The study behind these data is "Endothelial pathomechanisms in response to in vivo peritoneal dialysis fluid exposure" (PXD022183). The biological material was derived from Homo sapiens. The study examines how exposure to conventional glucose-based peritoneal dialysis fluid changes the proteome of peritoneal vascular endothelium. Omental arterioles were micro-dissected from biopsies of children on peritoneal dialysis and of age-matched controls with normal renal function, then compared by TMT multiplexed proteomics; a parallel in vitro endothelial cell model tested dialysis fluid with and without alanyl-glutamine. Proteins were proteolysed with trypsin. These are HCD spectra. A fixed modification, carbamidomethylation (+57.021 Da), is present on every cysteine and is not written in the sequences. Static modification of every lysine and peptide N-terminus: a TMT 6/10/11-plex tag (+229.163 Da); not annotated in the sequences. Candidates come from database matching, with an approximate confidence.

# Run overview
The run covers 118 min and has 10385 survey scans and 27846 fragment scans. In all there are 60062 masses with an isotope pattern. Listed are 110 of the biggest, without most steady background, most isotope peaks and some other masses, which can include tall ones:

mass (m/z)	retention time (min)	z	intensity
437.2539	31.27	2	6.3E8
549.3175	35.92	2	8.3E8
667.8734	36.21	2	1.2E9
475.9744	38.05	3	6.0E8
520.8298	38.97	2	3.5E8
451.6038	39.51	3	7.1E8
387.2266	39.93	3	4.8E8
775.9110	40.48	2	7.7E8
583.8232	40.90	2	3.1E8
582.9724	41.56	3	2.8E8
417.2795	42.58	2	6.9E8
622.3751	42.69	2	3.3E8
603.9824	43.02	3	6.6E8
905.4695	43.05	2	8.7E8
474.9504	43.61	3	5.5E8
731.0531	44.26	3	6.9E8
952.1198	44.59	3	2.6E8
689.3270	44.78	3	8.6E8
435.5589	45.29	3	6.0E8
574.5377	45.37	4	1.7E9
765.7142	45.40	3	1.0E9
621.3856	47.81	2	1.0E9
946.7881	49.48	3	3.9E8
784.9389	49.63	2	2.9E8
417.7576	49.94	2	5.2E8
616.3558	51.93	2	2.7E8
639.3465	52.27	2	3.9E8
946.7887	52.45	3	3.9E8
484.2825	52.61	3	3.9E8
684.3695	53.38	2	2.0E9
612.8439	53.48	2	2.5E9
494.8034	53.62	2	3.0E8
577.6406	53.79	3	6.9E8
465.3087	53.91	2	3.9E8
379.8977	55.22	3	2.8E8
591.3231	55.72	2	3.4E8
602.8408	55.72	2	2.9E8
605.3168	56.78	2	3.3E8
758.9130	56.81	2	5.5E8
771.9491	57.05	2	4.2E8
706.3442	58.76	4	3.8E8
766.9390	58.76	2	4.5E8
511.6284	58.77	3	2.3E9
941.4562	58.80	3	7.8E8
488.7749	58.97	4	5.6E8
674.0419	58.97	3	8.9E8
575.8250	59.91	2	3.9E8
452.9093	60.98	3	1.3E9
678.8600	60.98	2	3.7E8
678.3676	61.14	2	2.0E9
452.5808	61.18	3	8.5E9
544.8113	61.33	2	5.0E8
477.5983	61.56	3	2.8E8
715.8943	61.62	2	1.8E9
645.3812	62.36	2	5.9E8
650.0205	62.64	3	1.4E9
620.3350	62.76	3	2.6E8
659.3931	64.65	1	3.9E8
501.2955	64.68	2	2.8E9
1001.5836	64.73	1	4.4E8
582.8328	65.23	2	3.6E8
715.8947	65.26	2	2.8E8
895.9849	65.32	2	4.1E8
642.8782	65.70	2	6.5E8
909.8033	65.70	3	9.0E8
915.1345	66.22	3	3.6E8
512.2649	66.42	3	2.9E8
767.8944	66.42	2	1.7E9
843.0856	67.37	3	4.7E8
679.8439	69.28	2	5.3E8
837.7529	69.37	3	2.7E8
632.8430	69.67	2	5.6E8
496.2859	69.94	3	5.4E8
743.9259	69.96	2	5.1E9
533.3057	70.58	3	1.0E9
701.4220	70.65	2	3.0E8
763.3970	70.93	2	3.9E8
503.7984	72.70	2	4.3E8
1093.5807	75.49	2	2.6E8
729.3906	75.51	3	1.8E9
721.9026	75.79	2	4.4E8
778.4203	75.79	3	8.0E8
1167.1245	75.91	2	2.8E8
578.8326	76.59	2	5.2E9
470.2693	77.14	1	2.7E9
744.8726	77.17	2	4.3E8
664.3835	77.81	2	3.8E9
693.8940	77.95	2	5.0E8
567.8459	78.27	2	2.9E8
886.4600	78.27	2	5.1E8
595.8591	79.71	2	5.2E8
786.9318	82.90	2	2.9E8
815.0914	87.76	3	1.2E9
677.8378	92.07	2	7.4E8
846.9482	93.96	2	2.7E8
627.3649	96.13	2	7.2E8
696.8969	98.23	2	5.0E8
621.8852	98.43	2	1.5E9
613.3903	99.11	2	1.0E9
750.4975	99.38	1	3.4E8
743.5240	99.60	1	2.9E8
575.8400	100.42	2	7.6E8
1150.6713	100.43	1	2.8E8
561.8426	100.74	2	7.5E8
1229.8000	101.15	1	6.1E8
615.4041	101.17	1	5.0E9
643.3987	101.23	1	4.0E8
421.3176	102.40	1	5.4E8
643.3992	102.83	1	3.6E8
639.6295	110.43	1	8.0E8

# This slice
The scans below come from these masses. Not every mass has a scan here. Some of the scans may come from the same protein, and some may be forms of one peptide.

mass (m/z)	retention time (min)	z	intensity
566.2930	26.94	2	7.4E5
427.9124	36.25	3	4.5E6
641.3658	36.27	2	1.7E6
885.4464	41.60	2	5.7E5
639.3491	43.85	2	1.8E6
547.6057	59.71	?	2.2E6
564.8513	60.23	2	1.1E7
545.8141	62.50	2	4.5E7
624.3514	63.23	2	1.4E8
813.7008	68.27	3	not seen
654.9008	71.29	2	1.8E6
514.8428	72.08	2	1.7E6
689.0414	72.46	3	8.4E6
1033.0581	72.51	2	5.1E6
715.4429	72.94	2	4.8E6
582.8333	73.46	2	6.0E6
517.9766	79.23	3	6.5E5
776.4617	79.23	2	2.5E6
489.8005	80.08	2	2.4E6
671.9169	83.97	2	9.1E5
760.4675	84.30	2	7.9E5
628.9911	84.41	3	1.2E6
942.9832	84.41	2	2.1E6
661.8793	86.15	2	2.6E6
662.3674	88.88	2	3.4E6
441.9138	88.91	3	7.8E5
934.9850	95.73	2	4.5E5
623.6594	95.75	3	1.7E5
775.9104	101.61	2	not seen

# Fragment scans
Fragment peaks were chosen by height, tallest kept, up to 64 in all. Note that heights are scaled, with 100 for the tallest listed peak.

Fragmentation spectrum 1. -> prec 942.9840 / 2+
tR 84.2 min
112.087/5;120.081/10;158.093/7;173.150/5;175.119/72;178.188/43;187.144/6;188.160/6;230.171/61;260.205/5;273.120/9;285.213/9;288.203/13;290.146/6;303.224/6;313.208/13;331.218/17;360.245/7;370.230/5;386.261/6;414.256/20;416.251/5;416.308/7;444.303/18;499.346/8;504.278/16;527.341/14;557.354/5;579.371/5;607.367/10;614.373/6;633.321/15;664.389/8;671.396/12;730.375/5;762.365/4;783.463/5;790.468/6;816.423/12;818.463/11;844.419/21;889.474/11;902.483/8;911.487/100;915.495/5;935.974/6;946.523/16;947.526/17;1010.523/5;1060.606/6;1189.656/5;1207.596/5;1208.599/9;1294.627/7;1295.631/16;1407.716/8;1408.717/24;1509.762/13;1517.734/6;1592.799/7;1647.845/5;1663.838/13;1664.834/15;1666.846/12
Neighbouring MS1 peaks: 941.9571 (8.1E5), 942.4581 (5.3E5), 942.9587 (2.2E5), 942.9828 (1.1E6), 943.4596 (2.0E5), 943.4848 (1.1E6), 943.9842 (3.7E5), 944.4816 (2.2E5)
Likeliest peptide: M[Oxidation]TISGFQIEETIDR - confident, 98%
Annotation: 112.087 -> imm R-NH3, 120.081 -> imm F, 158.093 -> y_1-NH3, 175.119 -> y_1, 230.171 -> intact tag, 273.120 -> y_2-NH3, 290.146 -> y_2, 414.256 -> b_2-CH4SO, 504.278 -> y_4, 527.341 -> b_3-CH4SO, 614.373 -> b_4-CH4SO, 633.321 -> y_5, 671.396 -> b_5-CH4SO, 762.365 -> y_6, 818.463 -> b_6-CH4SO, 946.523 -> b_7-CH4SO, 947.526 -> b_7-CH4SO iso1, 1010.523 -> b_7, 1207.596 -> y_10, 1294.627 -> y_11, 1407.716 -> y_12

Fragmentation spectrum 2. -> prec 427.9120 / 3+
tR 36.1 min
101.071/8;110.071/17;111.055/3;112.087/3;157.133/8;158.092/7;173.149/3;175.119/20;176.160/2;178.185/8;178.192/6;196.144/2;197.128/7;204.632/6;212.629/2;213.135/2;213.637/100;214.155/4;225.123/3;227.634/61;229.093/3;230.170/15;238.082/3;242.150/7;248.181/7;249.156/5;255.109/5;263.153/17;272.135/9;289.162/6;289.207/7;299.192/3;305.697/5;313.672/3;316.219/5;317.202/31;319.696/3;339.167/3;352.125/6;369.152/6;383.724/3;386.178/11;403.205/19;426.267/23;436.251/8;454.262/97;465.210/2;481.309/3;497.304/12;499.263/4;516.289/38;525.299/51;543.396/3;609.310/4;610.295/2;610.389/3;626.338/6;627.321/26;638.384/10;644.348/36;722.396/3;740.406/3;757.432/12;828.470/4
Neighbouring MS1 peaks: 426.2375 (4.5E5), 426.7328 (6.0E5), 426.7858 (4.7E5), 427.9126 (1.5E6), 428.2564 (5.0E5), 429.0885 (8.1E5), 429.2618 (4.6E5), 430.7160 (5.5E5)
Likeliest peptide: SHALQLNNR - confident, 99%
Annotation: 101.071 -> imm Q, 110.071 -> imm H, 112.087 -> imm R-NH3, 158.092 -> y_1-NH3, 175.119 -> y_1, 214.155 -> internal LQ-CO, 227.634 -> b_2²⁺, 229.093 -> internal NN, 230.170 -> intact tag, 242.150 -> internal LQ, 263.153 -> b_3²⁺, 272.135 -> y_2-NH3, 289.162 -> y_2, 289.207 -> a_1, 317.202 -> b_1, 319.696 -> b_4²⁺, 383.724 -> b_5²⁺, 386.178 -> y_3-NH3, 403.205 -> y_3, 426.267 -> a_2, 436.251 -> b_2-H2O, 454.262 -> b_2, 497.304 -> a_3, 499.263 -> y_4-NH3, 516.289 -> y_4, 525.299 -> b_3, 610.389 -> a_4, 627.321 -> y_5-NH3, 638.384 -> b_4, 644.348 -> y_5, 740.406 -> y_6-NH3, 757.432 -> y_6, 828.470 -> y_7

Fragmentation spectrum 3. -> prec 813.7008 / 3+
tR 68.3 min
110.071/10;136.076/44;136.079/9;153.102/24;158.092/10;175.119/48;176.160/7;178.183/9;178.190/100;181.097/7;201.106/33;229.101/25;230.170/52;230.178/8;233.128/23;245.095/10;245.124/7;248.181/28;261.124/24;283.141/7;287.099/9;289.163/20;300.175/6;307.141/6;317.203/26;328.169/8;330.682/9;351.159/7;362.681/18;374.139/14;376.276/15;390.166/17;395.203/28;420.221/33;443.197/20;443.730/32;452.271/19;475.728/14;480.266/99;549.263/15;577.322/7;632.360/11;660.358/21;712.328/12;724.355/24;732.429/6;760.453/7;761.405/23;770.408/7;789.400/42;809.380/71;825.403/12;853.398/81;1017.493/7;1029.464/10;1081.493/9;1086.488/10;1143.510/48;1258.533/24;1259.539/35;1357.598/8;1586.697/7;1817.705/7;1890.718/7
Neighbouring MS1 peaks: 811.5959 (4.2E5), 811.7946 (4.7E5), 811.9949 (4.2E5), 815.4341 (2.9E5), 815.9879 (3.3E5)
Likeliest peptide: SYPM[Oxidation]EPMVN[Deamidated]GGGYPYESASR as its M+1 isotope - probable, 90%
Annotation: 136.076 -> imm Y, 158.092 -> y_1-NH3, 175.119 -> y_1, 201.106 -> internal PM-CO, 229.101 -> internal PM, 230.170 -> intact tag, 233.128 -> internal YP-CO, 245.095 -> internal PM[Oxidation], 245.124 -> y_2-NH3, 261.124 -> internal YP, 287.099 -> internal N[Deamidated]GGG, 317.203 -> b_1, 328.169 -> internal PMV, 374.139 -> internal PM[Oxidation]E, 390.166 -> internal PYE, 420.221 -> y_4, 443.197 -> internal PMVN[Deamidated], 452.271 -> a_2, 480.266 -> b_2, 549.263 -> y_5, 577.322 -> b_3, 660.358 -> b_4-CH4SO, 712.328 -> y_6, 724.355 -> b_4, 789.400 -> b_5-CH4SO, 809.380 -> y_7, 825.403 -> a_5, 853.398 -> b_5, 1017.493 -> b_7-CH4SO, 1029.464 -> y_9, 1081.493 -> b_7, 1086.488 -> y_10, 1143.510 -> y_11, 1258.533 -> y_12, 1259.539 -> y_12 iso1, 1357.598 -> y_13

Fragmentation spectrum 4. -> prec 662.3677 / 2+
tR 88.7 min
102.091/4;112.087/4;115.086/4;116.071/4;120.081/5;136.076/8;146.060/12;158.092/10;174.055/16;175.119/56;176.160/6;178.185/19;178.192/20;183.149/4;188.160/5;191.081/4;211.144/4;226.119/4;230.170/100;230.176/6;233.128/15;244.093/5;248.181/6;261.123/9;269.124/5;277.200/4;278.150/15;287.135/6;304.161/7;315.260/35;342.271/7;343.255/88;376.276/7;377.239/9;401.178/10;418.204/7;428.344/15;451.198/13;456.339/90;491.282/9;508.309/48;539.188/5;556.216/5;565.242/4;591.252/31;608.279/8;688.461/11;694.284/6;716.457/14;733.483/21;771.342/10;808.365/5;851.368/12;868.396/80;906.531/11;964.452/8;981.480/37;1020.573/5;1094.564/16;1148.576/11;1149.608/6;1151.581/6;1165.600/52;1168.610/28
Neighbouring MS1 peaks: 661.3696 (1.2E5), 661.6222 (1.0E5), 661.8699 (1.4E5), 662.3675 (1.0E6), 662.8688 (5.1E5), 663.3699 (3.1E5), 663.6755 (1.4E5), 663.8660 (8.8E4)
Likeliest peptide: LLPYW[Trp->Kynurenin]NER - probable, 90%
Annotation: 112.087 -> imm R-NH3, 136.076 -> imm Y, 158.092 -> y_1-NH3, 175.119 -> y_1, 183.149 -> internal LP-CO, 211.144 -> internal LP, 230.170 -> intact tag, 233.128 -> internal PY-CO, 244.093 -> internal NE, 261.123 -> internal PY, 287.135 -> y_2-NH3, 304.161 -> y_2, 315.260 -> a_1, 343.255 -> b_1, 401.178 -> y_3-NH3, 418.204 -> y_3, 428.344 -> a_2, 451.198 -> internal PYW[Trp->Kynurenin], 456.339 -> b_2, 565.242 -> internal PYW[Trp->Kynurenin]N, 591.252 -> y_4-NH3, 608.279 -> y_4, 688.461 -> a_4, 694.284 -> internal PYW[Trp->Kynurenin]NE, 716.457 -> b_4, 771.342 -> y_5, 851.368 -> y_6-NH3, 868.396 -> y_6, 906.531 -> b_5, 964.452 -> y_7-NH3, 981.480 -> y_7, 1020.573 -> b_6, 1149.608 -> b_7

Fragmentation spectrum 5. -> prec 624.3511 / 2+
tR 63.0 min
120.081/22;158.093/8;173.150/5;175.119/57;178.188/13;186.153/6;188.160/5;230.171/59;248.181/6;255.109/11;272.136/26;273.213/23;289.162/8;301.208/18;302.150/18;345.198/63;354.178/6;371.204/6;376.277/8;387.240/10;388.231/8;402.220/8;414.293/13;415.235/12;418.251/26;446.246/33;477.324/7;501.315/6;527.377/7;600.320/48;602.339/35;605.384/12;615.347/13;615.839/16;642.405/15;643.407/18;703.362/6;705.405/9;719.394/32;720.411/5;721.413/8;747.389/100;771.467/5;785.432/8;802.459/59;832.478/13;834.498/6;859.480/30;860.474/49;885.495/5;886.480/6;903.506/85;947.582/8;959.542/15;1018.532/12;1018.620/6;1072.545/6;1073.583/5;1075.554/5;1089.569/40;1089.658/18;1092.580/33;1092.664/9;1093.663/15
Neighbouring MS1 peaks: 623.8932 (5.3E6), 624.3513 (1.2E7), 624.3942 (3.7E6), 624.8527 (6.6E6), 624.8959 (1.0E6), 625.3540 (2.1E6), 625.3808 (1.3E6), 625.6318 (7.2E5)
Likeliest peptide: DTPGFIVNR - confident, 99%
Annotation: 120.081 -> imm F, 158.093 -> y_1-NH3, 175.119 -> y_1, 230.171 -> intact tag, 272.136 -> y_2-NH3, 289.162 -> y_2, 302.150 -> internal PGF, 345.198 -> b_1, 371.204 -> y_3-NH3, 388.231 -> y_3, 415.235 -> internal PGFI, 418.251 -> a_2, 446.246 -> b_2, 501.315 -> y_4, 600.320 -> b_4, 615.347 -> p-H2O²⁺, 615.839 -> p-NH3²⁺, 705.405 -> y_6, 719.394 -> a_5, 747.389 -> b_5, 785.432 -> y_7-NH3, 802.459 -> y_7, 832.478 -> a_6, 860.474 -> b_6, 885.495 -> y_8-H2O, 886.480 -> y_8-NH3, 903.506 -> y_8, 959.542 -> b_7, 1073.583 -> b_8

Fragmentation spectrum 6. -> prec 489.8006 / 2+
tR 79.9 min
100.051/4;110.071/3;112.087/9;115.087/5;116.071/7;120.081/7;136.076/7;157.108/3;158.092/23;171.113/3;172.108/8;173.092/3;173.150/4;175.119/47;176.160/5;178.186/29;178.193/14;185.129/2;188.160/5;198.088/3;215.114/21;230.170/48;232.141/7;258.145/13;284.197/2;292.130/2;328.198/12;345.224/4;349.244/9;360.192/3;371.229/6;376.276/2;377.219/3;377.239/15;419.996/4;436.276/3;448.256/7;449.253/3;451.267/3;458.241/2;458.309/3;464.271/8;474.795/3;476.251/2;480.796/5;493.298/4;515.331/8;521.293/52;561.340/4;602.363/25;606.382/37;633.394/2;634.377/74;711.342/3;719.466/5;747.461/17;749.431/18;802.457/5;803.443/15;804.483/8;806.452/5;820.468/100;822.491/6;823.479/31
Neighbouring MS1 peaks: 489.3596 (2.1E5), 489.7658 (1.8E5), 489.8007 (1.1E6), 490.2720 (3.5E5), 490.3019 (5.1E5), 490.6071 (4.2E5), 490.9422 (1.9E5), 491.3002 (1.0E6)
Likeliest peptide: FSGLLGR - confident, 99%
Annotation: 112.087 -> imm R-NH3, 120.081 -> imm F, 157.108 -> y_1-H2O, 158.092 -> y_1-NH3, 171.113 -> internal GL, 175.119 -> y_1, 215.114 -> y_2-NH3, 230.170 -> intact tag, 232.141 -> y_2, 258.145 -> internal SGL, 284.197 -> internal GLL, 328.198 -> y_3-NH3, 345.224 -> y_3, 349.244 -> a_1, 371.229 -> internal SGLL, 377.239 -> b_1, 436.276 -> a_2, 458.309 -> y_4, 464.271 -> b_2, 480.796 -> p-H2O²⁺, 493.298 -> a_3, 515.331 -> y_5, 521.293 -> b_3, 602.363 -> y_6, 606.382 -> a_4, 634.377 -> b_4, 719.466 -> a_5, 747.461 -> b_5, 804.483 -> b_6

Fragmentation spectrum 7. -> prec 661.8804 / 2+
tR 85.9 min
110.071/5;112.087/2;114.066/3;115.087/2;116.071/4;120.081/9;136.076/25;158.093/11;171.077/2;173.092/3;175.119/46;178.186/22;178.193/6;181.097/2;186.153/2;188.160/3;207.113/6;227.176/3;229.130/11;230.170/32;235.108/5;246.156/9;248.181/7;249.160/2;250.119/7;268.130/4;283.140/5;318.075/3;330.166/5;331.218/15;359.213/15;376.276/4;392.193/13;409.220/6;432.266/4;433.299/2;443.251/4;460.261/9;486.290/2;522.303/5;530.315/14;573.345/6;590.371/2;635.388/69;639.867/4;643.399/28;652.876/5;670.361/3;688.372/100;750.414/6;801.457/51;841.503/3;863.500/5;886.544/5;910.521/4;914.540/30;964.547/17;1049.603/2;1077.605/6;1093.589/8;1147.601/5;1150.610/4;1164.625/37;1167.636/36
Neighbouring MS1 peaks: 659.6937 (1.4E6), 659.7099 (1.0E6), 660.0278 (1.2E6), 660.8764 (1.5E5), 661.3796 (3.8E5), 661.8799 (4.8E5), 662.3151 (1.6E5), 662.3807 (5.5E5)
Likeliest peptide: ETLDILYAR - confident, 99%
Annotation: 112.087 -> imm R-NH3, 136.076 -> imm Y, 158.093 -> y_1-NH3, 175.119 -> y_1, 207.113 -> internal YA-CO, 227.176 -> internal IL, 229.130 -> y_2-NH3, 230.170 -> intact tag, 235.108 -> internal YA, 246.156 -> y_2, 330.166 -> internal TLD, 331.218 -> a_1, 359.213 -> b_1, 392.193 -> y_3-NH3, 409.220 -> y_3, 432.266 -> a_2, 443.251 -> internal TLDI, 460.261 -> b_2, 522.303 -> y_4, 573.345 -> b_3, 635.388 -> y_5, 652.876 -> p-H2O²⁺, 670.361 -> b_4-H2O, 688.372 -> b_4, 750.414 -> y_6, 801.457 -> b_5, 863.500 -> y_7, 886.544 -> a_6, 914.540 -> b_6, 964.547 -> y_8, 1049.603 -> a_7, 1077.605 -> b_7

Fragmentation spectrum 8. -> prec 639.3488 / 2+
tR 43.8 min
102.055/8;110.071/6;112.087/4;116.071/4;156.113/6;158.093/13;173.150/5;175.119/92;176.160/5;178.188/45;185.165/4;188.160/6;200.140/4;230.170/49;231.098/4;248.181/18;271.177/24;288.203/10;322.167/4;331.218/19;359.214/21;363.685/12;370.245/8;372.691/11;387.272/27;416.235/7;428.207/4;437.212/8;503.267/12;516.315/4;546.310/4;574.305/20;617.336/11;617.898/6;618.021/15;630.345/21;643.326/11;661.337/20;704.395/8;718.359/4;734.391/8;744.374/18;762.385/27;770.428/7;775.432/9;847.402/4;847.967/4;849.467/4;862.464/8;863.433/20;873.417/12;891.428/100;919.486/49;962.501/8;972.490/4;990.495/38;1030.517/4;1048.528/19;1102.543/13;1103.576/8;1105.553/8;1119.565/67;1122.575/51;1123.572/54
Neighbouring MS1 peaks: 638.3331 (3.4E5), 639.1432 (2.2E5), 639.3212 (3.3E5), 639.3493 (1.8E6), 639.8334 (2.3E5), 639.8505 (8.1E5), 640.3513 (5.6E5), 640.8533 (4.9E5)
Likeliest peptide: EGSASTEVLR - confident, 99%
Annotation: 102.055 -> imm E, 112.087 -> imm R-NH3, 158.093 -> y_1-NH3, 175.119 -> y_1, 230.170 -> intact tag, 231.098 -> internal TE, 271.177 -> y_2-NH3, 288.203 -> y_2, 331.218 -> a_1, 359.214 -> b_1, 370.245 -> y_3-NH3, 387.272 -> y_3, 416.235 -> b_2, 503.267 -> b_3, 516.315 -> y_4, 546.310 -> a_4, 574.305 -> b_4, 630.345 -> p-H2O²⁺, 643.326 -> b_5-H2O, 661.337 -> b_5, 704.395 -> y_6, 734.391 -> a_6, 744.374 -> b_6-H2O, 762.385 -> b_6, 775.432 -> y_7, 862.464 -> y_8, 863.433 -> a_7, 873.417 -> b_7-H2O, 891.428 -> b_7, 919.486 -> y_9, 962.501 -> a_8, 972.490 -> b_8-H2O, 990.495 -> b_8, 1103.576 -> b_9

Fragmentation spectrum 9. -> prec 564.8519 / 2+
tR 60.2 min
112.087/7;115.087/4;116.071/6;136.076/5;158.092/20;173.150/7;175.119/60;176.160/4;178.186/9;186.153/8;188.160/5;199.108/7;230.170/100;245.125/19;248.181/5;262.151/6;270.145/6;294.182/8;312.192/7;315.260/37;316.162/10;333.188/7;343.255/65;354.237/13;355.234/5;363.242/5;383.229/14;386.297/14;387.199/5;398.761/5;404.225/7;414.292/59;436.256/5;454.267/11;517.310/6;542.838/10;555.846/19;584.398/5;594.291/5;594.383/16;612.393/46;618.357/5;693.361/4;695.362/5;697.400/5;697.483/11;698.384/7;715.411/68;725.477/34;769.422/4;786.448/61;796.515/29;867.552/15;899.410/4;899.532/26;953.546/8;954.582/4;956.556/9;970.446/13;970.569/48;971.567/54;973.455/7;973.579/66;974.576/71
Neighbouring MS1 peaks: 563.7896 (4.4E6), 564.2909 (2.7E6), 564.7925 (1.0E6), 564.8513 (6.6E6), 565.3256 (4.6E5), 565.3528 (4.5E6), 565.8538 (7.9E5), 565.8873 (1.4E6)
Likeliest peptide: LAPTLAASR - confident, 99%
Annotation: 112.087 -> imm R-NH3, 158.092 -> y_1-NH3, 175.119 -> y_1, 199.108 -> internal PT, 230.170 -> intact tag, 245.125 -> y_2-NH3, 262.151 -> y_2, 270.145 -> internal APT, 294.182 -> internal PTL-H2O, 312.192 -> internal PTL, 315.260 -> a_1, 316.162 -> y_3-NH3, 333.188 -> y_3, 343.255 -> b_1, 383.229 -> internal APTL, 386.297 -> a_2, 387.199 -> y_4-NH3, 404.225 -> y_4, 414.292 -> b_2, 454.267 -> internal PTLAA, 517.310 -> y_5, 555.846 -> p-H2O²⁺, 584.398 -> a_4, 594.383 -> b_4-H2O, 612.393 -> b_4, 618.357 -> y_6, 697.400 -> y_7-H2O, 697.483 -> a_5, 698.384 -> y_7-NH3, 715.411 -> y_7, 725.477 -> b_5, 769.422 -> y_8-NH3, 786.448 -> y_8, 796.515 -> b_6, 867.552 -> b_7, 954.582 -> b_8

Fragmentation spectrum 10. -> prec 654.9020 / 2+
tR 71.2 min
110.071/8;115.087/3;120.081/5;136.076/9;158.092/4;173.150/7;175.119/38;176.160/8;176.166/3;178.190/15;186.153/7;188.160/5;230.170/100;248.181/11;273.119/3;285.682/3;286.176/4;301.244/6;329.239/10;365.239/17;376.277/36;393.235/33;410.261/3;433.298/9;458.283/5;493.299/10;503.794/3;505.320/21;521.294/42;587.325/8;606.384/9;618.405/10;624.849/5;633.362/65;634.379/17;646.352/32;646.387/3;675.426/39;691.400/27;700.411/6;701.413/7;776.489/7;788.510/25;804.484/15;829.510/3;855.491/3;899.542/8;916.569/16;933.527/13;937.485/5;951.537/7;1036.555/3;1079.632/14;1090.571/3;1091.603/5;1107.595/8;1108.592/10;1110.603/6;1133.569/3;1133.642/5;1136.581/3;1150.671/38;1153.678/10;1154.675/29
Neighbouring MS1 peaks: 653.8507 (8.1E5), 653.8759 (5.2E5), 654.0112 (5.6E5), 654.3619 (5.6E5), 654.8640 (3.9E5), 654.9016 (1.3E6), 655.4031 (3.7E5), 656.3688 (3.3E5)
Likeliest peptide: YQLGIEK - confident, 99%
Annotation: 136.076 -> imm Y, 230.170 -> intact tag, 365.239 -> a_1, 376.277 -> y_1, 393.235 -> b_1, 493.299 -> a_2, 505.320 -> y_2, 521.294 -> b_2, 606.384 -> a_3, 618.405 -> y_3, 634.379 -> b_3, 646.387 -> p-NH3²⁺, 675.426 -> y_4, 691.400 -> b_4, 776.489 -> a_5, 788.510 -> y_5, 804.484 -> b_5, 899.542 -> y_6-NH3, 916.569 -> y_6, 933.527 -> b_6

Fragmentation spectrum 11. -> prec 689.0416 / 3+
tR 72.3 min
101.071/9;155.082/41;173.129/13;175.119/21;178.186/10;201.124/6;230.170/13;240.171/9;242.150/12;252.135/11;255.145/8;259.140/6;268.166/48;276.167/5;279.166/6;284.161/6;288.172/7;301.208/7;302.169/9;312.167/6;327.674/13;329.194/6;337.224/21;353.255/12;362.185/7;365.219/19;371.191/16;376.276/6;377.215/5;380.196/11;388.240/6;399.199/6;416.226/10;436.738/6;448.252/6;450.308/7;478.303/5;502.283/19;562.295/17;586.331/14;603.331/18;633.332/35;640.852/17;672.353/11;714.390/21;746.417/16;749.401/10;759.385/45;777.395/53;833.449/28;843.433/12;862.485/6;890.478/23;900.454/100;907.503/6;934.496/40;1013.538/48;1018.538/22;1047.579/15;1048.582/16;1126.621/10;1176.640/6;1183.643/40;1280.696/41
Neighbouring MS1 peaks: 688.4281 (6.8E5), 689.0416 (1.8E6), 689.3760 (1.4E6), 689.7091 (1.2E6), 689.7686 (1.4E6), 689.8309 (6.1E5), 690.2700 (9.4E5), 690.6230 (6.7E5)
Likeliest peptide: ASNTSSLQITSIANATTR - confident, 99%
Annotation: 101.071 -> imm Q, 175.119 -> y_1, 230.170 -> intact tag, 259.140 -> y_2-NH3, 276.167 -> y_2, 284.161 -> internal ITS-H2O, 301.208 -> b_1, 302.169 -> internal ITS, 377.215 -> y_3, 388.240 -> b_2, 448.252 -> y_4, 502.283 -> b_3, 562.295 -> y_5, 603.331 -> b_4, 633.332 -> y_6, 672.353 -> b_5-H2O, 746.417 -> y_7, 749.401 -> a_6, 759.385 -> b_6-H2O, 777.395 -> b_6, 833.449 -> y_8, 862.485 -> a_7, 890.478 -> b_7, 934.496 -> y_9, 1018.538 -> b_8, 1047.579 -> y_10, 1048.582 -> y_10 iso1

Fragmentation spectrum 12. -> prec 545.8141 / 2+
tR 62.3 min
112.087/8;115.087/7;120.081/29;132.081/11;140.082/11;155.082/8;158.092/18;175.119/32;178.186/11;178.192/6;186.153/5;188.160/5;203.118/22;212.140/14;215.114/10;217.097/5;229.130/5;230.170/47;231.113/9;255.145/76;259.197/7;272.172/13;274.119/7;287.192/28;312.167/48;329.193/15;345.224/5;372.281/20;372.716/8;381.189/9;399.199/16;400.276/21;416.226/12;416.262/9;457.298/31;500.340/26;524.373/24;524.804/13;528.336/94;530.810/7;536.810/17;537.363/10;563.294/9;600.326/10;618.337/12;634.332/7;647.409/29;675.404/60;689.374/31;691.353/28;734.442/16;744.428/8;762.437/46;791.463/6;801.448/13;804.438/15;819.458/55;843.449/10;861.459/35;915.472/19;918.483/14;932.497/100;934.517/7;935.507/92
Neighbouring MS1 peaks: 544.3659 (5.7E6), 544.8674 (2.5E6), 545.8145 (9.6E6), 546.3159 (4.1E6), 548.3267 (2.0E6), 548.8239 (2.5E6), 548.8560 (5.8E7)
Likeliest peptide: GLGAFSGPR - confident, 99%
Annotation: 112.087 -> imm R-NH3, 120.081 -> imm F, 155.082 -> internal GP, 158.092 -> y_1-NH3, 175.119 -> y_1, 230.170 -> intact tag, 255.145 -> y_2-NH3, 259.197 -> a_1, 272.172 -> y_2, 287.192 -> b_1, 312.167 -> y_3-NH3, 329.193 -> y_3, 372.281 -> a_2, 399.199 -> y_4-NH3, 400.276 -> b_2, 416.226 -> y_4, 457.298 -> b_3, 500.340 -> a_4, 528.336 -> b_4, 536.810 -> p-H2O²⁺, 563.294 -> y_5, 634.332 -> y_6, 647.409 -> a_5, 675.404 -> b_5, 691.353 -> y_7, 734.442 -> a_6, 744.428 -> b_6-H2O, 762.437 -> b_6, 791.463 -> a_7, 801.448 -> b_7-H2O, 804.438 -> y_8, 819.458 -> b_7

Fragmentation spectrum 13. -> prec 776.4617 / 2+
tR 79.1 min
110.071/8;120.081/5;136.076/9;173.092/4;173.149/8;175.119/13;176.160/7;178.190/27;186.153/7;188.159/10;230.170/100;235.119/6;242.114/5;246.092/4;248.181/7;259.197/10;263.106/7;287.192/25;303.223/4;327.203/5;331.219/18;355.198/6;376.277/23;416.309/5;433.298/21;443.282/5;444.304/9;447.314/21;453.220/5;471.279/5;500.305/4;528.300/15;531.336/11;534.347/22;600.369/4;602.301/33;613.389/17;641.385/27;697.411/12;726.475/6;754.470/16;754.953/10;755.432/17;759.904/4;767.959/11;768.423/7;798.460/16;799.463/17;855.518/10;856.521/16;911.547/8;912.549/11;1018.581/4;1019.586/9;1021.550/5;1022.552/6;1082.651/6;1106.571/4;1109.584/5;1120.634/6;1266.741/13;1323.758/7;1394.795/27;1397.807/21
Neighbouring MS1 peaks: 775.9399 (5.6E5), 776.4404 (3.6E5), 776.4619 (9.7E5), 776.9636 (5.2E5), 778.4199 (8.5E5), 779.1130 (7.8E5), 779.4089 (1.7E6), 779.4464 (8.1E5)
Likeliest peptide: GPSGLLTYTGK - confident, 99%
Annotation: 136.076 -> imm Y, 230.170 -> intact tag, 242.114 -> internal PSG, 259.197 -> a_1, 287.192 -> b_1, 355.198 -> internal PSGL, 376.277 -> y_1, 433.298 -> y_2, 443.282 -> a_3, 471.279 -> b_3, 500.305 -> a_4, 528.300 -> b_4, 534.347 -> y_3, 613.389 -> a_5, 641.385 -> b_5, 697.411 -> y_4, 726.475 -> a_6, 754.470 -> b_6, 798.460 -> y_5, 855.518 -> b_7, 911.547 -> y_6, 1018.581 -> b_8

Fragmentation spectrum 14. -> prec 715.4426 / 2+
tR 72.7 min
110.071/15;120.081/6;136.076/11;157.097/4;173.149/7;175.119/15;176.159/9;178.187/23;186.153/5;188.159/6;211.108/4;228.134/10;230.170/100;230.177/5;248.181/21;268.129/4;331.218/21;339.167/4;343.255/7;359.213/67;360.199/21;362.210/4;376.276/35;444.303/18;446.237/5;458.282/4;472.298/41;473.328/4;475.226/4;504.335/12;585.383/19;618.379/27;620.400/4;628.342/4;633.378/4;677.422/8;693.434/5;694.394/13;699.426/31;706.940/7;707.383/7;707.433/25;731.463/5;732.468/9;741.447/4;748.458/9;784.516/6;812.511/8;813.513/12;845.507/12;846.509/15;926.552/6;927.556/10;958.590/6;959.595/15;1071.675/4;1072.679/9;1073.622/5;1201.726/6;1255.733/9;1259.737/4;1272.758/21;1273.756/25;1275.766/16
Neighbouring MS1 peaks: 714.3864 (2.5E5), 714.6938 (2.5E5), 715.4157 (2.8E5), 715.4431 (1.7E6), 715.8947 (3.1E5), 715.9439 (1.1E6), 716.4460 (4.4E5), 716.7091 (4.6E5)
Likeliest peptide: EILNINQK - confident, 99%
Annotation: 230.170 -> intact tag, 331.218 -> a_1, 359.213 -> b_1, 376.276 -> y_1, 444.303 -> a_2, 472.298 -> b_2, 504.335 -> y_2, 585.383 -> b_3, 618.379 -> y_3, 699.426 -> b_4, 731.463 -> y_4, 784.516 -> a_5, 812.511 -> b_5, 845.507 -> y_5, 926.552 -> b_6, 958.590 -> y_6, 1071.675 -> y_7

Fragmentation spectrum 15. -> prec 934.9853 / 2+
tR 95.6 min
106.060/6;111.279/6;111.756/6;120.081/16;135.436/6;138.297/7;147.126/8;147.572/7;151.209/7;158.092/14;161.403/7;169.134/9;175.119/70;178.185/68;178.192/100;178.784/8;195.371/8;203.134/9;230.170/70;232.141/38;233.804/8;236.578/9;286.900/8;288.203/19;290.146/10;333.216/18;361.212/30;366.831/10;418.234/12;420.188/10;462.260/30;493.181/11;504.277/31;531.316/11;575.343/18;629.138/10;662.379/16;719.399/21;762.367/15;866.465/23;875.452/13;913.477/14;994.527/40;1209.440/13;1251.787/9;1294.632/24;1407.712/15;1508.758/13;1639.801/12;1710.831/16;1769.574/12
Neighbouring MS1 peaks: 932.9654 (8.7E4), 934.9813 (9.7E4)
Relative to scan 1, this peptide measures about 16.00 Da lighter. Recurring here: scan 1's y_1, y_2, y_4, y_6, y_11 and y_12. Moved by the same mass: scan 1's b_7 to 994.527.
Likeliest peptide: MTISGFQIEETIDR - confident, 99%
Annotation: 120.081 -> imm F, 158.092 -> y_1-NH3, 175.119 -> y_1, 230.170 -> intact tag, 290.146 -> y_2, 333.216 -> a_1, 361.212 -> b_1, 420.188 -> internal SGFQ, 462.260 -> b_2, 504.277 -> y_4, 575.343 -> b_3, 662.379 -> b_4, 719.399 -> b_5, 762.367 -> y_6, 866.465 -> b_6, 875.452 -> y_7, 994.527 -> b_7, 1294.632 -> y_11, 1407.712 -> y_12, 1508.758 -> y_13

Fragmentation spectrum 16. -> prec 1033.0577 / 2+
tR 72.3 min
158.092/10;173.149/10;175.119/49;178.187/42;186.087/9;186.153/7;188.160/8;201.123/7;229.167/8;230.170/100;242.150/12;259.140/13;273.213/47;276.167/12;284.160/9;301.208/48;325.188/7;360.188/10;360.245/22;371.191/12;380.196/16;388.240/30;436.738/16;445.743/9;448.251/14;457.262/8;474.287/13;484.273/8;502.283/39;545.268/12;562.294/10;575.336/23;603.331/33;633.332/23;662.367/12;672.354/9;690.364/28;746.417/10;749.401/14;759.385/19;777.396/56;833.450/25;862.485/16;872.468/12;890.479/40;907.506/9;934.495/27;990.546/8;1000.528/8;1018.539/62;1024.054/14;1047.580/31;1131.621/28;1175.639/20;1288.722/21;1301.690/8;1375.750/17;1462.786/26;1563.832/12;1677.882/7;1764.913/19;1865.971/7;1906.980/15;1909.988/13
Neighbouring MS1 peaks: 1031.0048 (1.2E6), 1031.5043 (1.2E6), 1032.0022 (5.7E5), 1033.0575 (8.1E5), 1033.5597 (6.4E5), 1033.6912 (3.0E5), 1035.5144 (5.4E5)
The same neutral mass as scan 11, in a different charge state and at about the same time. Shared peaks include scan 11's y_2, y_4, y_5, y_6, y_7, y_8, y_9 and y_10.
Likeliest peptide: ASNTSSLQITSIANATTR - confident, 99%
Annotation: 158.092 -> y_1-NH3, 175.119 -> y_1, 186.087 -> internal AN, 201.123 -> internal SL, 230.170 -> intact tag, 242.150 -> internal LQ, 259.140 -> y_2-NH3, 273.213 -> a_1, 276.167 -> y_2, 301.208 -> b_1, 360.188 -> y_3-NH3, 360.245 -> a_2, 388.240 -> b_2, 448.251 -> y_4, 474.287 -> a_3, 484.273 -> b_3-H2O, 502.283 -> b_3, 545.268 -> y_5-NH3, 562.294 -> y_5, 575.336 -> a_4, 603.331 -> b_4, 633.332 -> y_6, 662.367 -> a_5, 672.354 -> b_5-H2O, 690.364 -> b_5, 746.417 -> y_7, 749.401 -> a_6, 759.385 -> b_6-H2O, 777.396 -> b_6, 833.450 -> y_8, 862.485 -> a_7, 872.468 -> b_7-H2O, 890.479 -> b_7, 934.495 -> y_9, 990.546 -> a_8, 1000.528 -> b_8-H2O, 1018.539 -> b_8, 1024.054 -> p-H2O²⁺, 1047.580 -> y_10, 1131.621 -> b_9, 1175.639 -> y_11, 1288.722 -> y_12, 1301.690 -> b_11-H2O, 1375.750 -> y_13, 1462.786 -> y_14, 1563.832 -> y_15, 1677.882 -> y_16, 1764.913 -> y_17

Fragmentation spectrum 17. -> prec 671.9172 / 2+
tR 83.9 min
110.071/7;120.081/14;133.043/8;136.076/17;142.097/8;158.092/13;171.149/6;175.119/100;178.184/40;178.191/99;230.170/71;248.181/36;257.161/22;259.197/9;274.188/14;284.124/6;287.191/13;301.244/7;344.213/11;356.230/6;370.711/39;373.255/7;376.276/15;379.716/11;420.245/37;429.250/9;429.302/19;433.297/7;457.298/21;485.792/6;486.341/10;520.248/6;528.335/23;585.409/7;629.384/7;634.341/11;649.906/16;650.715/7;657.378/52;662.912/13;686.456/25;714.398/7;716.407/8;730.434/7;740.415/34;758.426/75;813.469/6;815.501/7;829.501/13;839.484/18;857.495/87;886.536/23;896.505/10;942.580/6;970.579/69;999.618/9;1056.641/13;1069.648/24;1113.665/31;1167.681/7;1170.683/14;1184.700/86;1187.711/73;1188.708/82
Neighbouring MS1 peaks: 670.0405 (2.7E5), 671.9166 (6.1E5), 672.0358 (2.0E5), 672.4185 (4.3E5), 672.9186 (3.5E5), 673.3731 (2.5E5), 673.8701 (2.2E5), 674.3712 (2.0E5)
Likeliest peptide: GGLAETVLVVR - confident, 99%
Annotation: 158.092 -> y_1-NH3, 175.119 -> y_1, 230.170 -> intact tag, 257.161 -> y_2-NH3, 259.197 -> a_1, 274.188 -> y_2, 287.191 -> b_1, 344.213 -> b_2, 356.230 -> y_3-NH3, 373.255 -> y_3, 429.302 -> a_3, 457.298 -> b_3, 486.341 -> y_4, 528.335 -> b_4, 585.409 -> y_5, 629.384 -> a_5, 657.378 -> b_5, 662.912 -> p-H2O²⁺, 686.456 -> y_6, 730.434 -> a_6, 740.415 -> b_6-H2O, 758.426 -> b_6, 815.501 -> y_7, 829.501 -> a_7, 839.484 -> b_7-H2O, 857.495 -> b_7, 886.536 -> y_8, 942.580 -> a_8, 970.579 -> b_8, 999.618 -> y_9, 1056.641 -> y_10, 1069.648 -> b_9

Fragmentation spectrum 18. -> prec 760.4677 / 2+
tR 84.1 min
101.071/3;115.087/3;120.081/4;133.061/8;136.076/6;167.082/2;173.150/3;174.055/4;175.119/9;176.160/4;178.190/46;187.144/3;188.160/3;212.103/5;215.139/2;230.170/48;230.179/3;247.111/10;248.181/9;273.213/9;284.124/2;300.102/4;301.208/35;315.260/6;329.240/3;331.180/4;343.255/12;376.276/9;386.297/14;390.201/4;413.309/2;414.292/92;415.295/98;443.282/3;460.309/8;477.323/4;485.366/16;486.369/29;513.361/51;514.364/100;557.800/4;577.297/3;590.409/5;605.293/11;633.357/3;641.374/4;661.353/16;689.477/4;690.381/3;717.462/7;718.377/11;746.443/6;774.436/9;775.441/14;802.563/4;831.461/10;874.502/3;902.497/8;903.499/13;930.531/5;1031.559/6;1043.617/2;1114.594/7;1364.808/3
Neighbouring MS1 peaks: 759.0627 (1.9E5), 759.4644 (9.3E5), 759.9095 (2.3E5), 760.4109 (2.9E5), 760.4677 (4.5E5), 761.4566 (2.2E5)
Likeliest peptide: CSGAIIVLTK - probable, 90%
Annotation: 230.170 -> intact tag, 376.276 -> y_1, 390.201 -> b_1, 477.323 -> y_2, 577.297 -> a_4, 590.409 -> y_3, 605.293 -> b_4, 689.477 -> y_4, 690.381 -> a_5, 718.377 -> b_5, 802.563 -> y_5, 831.461 -> b_6, 930.531 -> b_7, 1043.617 -> b_8

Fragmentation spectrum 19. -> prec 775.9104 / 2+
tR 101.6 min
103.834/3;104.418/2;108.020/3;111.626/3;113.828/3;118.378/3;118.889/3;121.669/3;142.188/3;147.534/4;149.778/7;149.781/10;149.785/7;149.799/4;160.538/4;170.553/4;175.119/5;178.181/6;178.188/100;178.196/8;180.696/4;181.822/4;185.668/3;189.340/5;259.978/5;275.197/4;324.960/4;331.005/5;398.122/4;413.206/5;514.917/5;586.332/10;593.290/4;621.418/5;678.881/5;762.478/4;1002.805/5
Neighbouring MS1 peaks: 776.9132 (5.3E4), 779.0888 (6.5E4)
Likeliest peptide: unassigned

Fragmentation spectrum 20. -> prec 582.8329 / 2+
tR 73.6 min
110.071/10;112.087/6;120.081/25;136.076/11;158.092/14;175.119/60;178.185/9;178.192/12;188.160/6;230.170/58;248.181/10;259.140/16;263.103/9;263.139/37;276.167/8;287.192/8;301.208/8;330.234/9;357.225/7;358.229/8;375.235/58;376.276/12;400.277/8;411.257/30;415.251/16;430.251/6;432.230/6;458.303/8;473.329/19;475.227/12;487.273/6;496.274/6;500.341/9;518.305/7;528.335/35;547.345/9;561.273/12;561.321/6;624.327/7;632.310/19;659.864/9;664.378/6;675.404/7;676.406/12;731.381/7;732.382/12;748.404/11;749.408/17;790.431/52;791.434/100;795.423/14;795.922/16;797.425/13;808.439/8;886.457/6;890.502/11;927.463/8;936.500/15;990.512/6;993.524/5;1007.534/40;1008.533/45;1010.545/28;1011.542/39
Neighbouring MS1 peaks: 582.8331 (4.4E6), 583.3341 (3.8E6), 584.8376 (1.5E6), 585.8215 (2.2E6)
Likeliest peptide: GAGLFDVTR - confident, 99%
Annotation: 112.087 -> imm R-NH3, 120.081 -> imm F, 158.092 -> y_1-NH3, 175.119 -> y_1, 230.170 -> intact tag, 259.140 -> y_2-NH3, 276.167 -> y_2, 287.192 -> b_1, 330.234 -> a_2, 357.225 -> y_3-H2O, 358.229 -> b_2, 375.235 -> y_3, 415.251 -> b_3, 500.341 -> a_4, 528.335 -> b_4, 675.404 -> b_5, 790.431 -> b_6

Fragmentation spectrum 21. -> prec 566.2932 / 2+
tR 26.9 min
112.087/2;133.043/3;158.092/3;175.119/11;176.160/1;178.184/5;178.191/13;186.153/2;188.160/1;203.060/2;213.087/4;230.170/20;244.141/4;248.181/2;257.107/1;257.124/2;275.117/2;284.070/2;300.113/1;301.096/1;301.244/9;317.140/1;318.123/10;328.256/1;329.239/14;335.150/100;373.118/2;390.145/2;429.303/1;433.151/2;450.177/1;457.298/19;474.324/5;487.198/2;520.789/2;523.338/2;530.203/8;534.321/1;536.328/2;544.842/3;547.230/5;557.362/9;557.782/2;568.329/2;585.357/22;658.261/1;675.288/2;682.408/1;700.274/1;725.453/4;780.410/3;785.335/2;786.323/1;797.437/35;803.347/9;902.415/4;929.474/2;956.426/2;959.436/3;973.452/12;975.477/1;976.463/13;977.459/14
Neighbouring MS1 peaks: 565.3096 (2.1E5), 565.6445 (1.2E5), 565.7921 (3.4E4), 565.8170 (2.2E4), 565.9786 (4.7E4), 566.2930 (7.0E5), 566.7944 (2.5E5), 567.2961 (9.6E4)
Likeliest peptide: VQQPDCR - confident, 99%
Annotation: 112.087 -> imm R-NH3, 133.043 -> imm C(cam), 158.092 -> y_1-NH3, 175.119 -> y_1, 213.087 -> internal PD, 230.170 -> intact tag, 257.124 -> internal QQ, 301.244 -> a_1, 317.140 -> y_2-H2O, 318.123 -> y_2-NH3, 329.239 -> b_1, 335.150 -> y_2, 373.118 -> internal PDC, 429.303 -> a_2, 433.151 -> y_3-NH3, 450.177 -> y_3, 457.298 -> b_2, 530.203 -> y_4-NH3, 547.230 -> y_4, 557.362 -> a_3, 557.782 -> p-NH3²⁺, 568.329 -> b_3-NH3, 585.357 -> b_3, 658.261 -> y_5-NH3, 675.288 -> y_5, 682.408 -> b_4, 780.410 -> b_5-NH3, 785.335 -> y_6-H2O, 786.323 -> y_6-NH3, 797.437 -> b_5, 803.347 -> y_6

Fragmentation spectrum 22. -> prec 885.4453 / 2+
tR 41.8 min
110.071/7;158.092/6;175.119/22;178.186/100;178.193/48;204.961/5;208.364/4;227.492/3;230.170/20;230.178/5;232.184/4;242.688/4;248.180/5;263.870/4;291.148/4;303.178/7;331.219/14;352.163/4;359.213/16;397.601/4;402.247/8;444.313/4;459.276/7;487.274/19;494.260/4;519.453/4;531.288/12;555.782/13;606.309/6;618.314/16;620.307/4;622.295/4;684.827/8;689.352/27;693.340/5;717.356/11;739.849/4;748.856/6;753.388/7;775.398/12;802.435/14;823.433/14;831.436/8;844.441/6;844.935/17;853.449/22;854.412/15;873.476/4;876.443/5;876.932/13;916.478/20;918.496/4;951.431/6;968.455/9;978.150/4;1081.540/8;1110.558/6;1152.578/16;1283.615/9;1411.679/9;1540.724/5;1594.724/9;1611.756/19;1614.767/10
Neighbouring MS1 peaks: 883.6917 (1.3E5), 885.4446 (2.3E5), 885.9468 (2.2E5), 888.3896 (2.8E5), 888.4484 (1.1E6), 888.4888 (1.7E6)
Likeliest peptide: EQMALNHGEEQVR - confident, 99%
Annotation: 110.071 -> imm H, 158.092 -> y_1-NH3, 175.119 -> y_1, 230.170 -> intact tag, 331.219 -> a_1, 359.213 -> b_1, 402.247 -> y_3, 459.276 -> a_2, 487.274 -> b_2, 531.288 -> y_4, 555.782 -> b_8²⁺, 618.314 -> b_3, 620.307 -> b_9²⁺, 684.827 -> b_10²⁺, 689.352 -> b_4, 717.356 -> y_6, 739.849 -> b_11-H2O²⁺, 748.856 -> b_11²⁺, 802.435 -> b_5, 854.412 -> y_7, 876.443 -> p-H2O²⁺, 876.932 -> p-NH3²⁺, 916.478 -> b_6, 951.431 -> y_8-NH3, 968.455 -> y_8, 1081.540 -> y_9, 1110.558 -> b_8, 1152.578 -> y_10, 1283.615 -> y_11, 1411.679 -> y_12

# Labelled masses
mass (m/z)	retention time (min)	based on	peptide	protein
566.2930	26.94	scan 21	VQQPDCR	C4A (or a close relative)
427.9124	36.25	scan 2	SHALQLNNR	C4A (or a close relative)
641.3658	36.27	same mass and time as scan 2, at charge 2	SHALQLNNR	C4A (or a close relative)
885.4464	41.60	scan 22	EQMALNHGEEQVR	BPGM
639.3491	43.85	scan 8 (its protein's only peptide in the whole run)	EGSASTEVLR	SNRNP200 (rests on one peptide)
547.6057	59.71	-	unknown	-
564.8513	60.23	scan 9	LAPTLAASR	C4A (or a close relative)
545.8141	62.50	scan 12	GLGAFSGPR	AOC3
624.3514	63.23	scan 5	DTPGFIVNR	HADH
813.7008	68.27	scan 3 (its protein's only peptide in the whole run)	SYPM[Oxidation]EPMVN[Deamidated]GGGYPYESASR as its M+1 isotope	TNS1 (rests on one peptide)
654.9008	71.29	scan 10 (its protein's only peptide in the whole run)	YQLGIEK	DMD (rests on one peptide)
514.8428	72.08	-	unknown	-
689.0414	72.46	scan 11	ASNTSSLQITSIANATTR	HADH
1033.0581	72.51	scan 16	ASNTSSLQITSIANATTR	HADH
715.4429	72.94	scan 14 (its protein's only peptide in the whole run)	EILNINQK	C2 (rests on one peptide)
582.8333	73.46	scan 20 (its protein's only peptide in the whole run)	GAGLFDVTR	TPP1 (rests on one peptide)
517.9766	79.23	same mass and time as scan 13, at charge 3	GPSGLLTYTGK	CYB5R1
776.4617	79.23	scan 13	GPSGLLTYTGK	CYB5R1
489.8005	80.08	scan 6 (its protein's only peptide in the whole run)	FSGLLGR	IL16 (rests on one peptide)
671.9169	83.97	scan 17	GGLAETVLVVR	AOC3
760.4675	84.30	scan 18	CSGAIIVLTK	PKM
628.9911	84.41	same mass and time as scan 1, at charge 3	M[Oxidation]TISGFQIEETIDR	ANXA5
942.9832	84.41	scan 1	M[Oxidation]TISGFQIEETIDR	ANXA5
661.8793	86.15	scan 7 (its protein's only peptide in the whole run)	ETLDILYAR	CLYBL (rests on one peptide)
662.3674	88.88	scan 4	LLPYW[Trp->Kynurenin]NER	BPGM
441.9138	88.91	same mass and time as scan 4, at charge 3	LLPYW[Trp->Kynurenin]NER	BPGM
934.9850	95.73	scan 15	MTISGFQIEETIDR	ANXA5
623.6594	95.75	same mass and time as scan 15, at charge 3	MTISGFQIEETIDR	ANXA5
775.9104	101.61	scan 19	unknown	-

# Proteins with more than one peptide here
- Scans 2, 9 and 21: 3 peptides of Complement C4-A (C4A, P0C0L4). These scans cover residues 723-729, 1018-1026 and 1341-1349 of its 1744 residues. Each could also come from a close relative.
- Scans 4 and 22: 2 peptides of Bisphosphoglycerate mutase (BPGM, P07738). These scans cover residues 101-113 and 165-172 of its 259 residues.
- Scans 5, 11 and 16: 2 peptides of Hydroxyacyl-coenzyme A dehydrogenase, mitochondrial (HADH, Q16836). These scans cover residues 145-162 and 213-221 of its 314 residues.
- Scans 12 and 17: 2 peptides of Amine oxidase [copper-containing] 3 (AOC3, Q16853). These scans cover residues 340-348 and 453-463 of its 763 residues.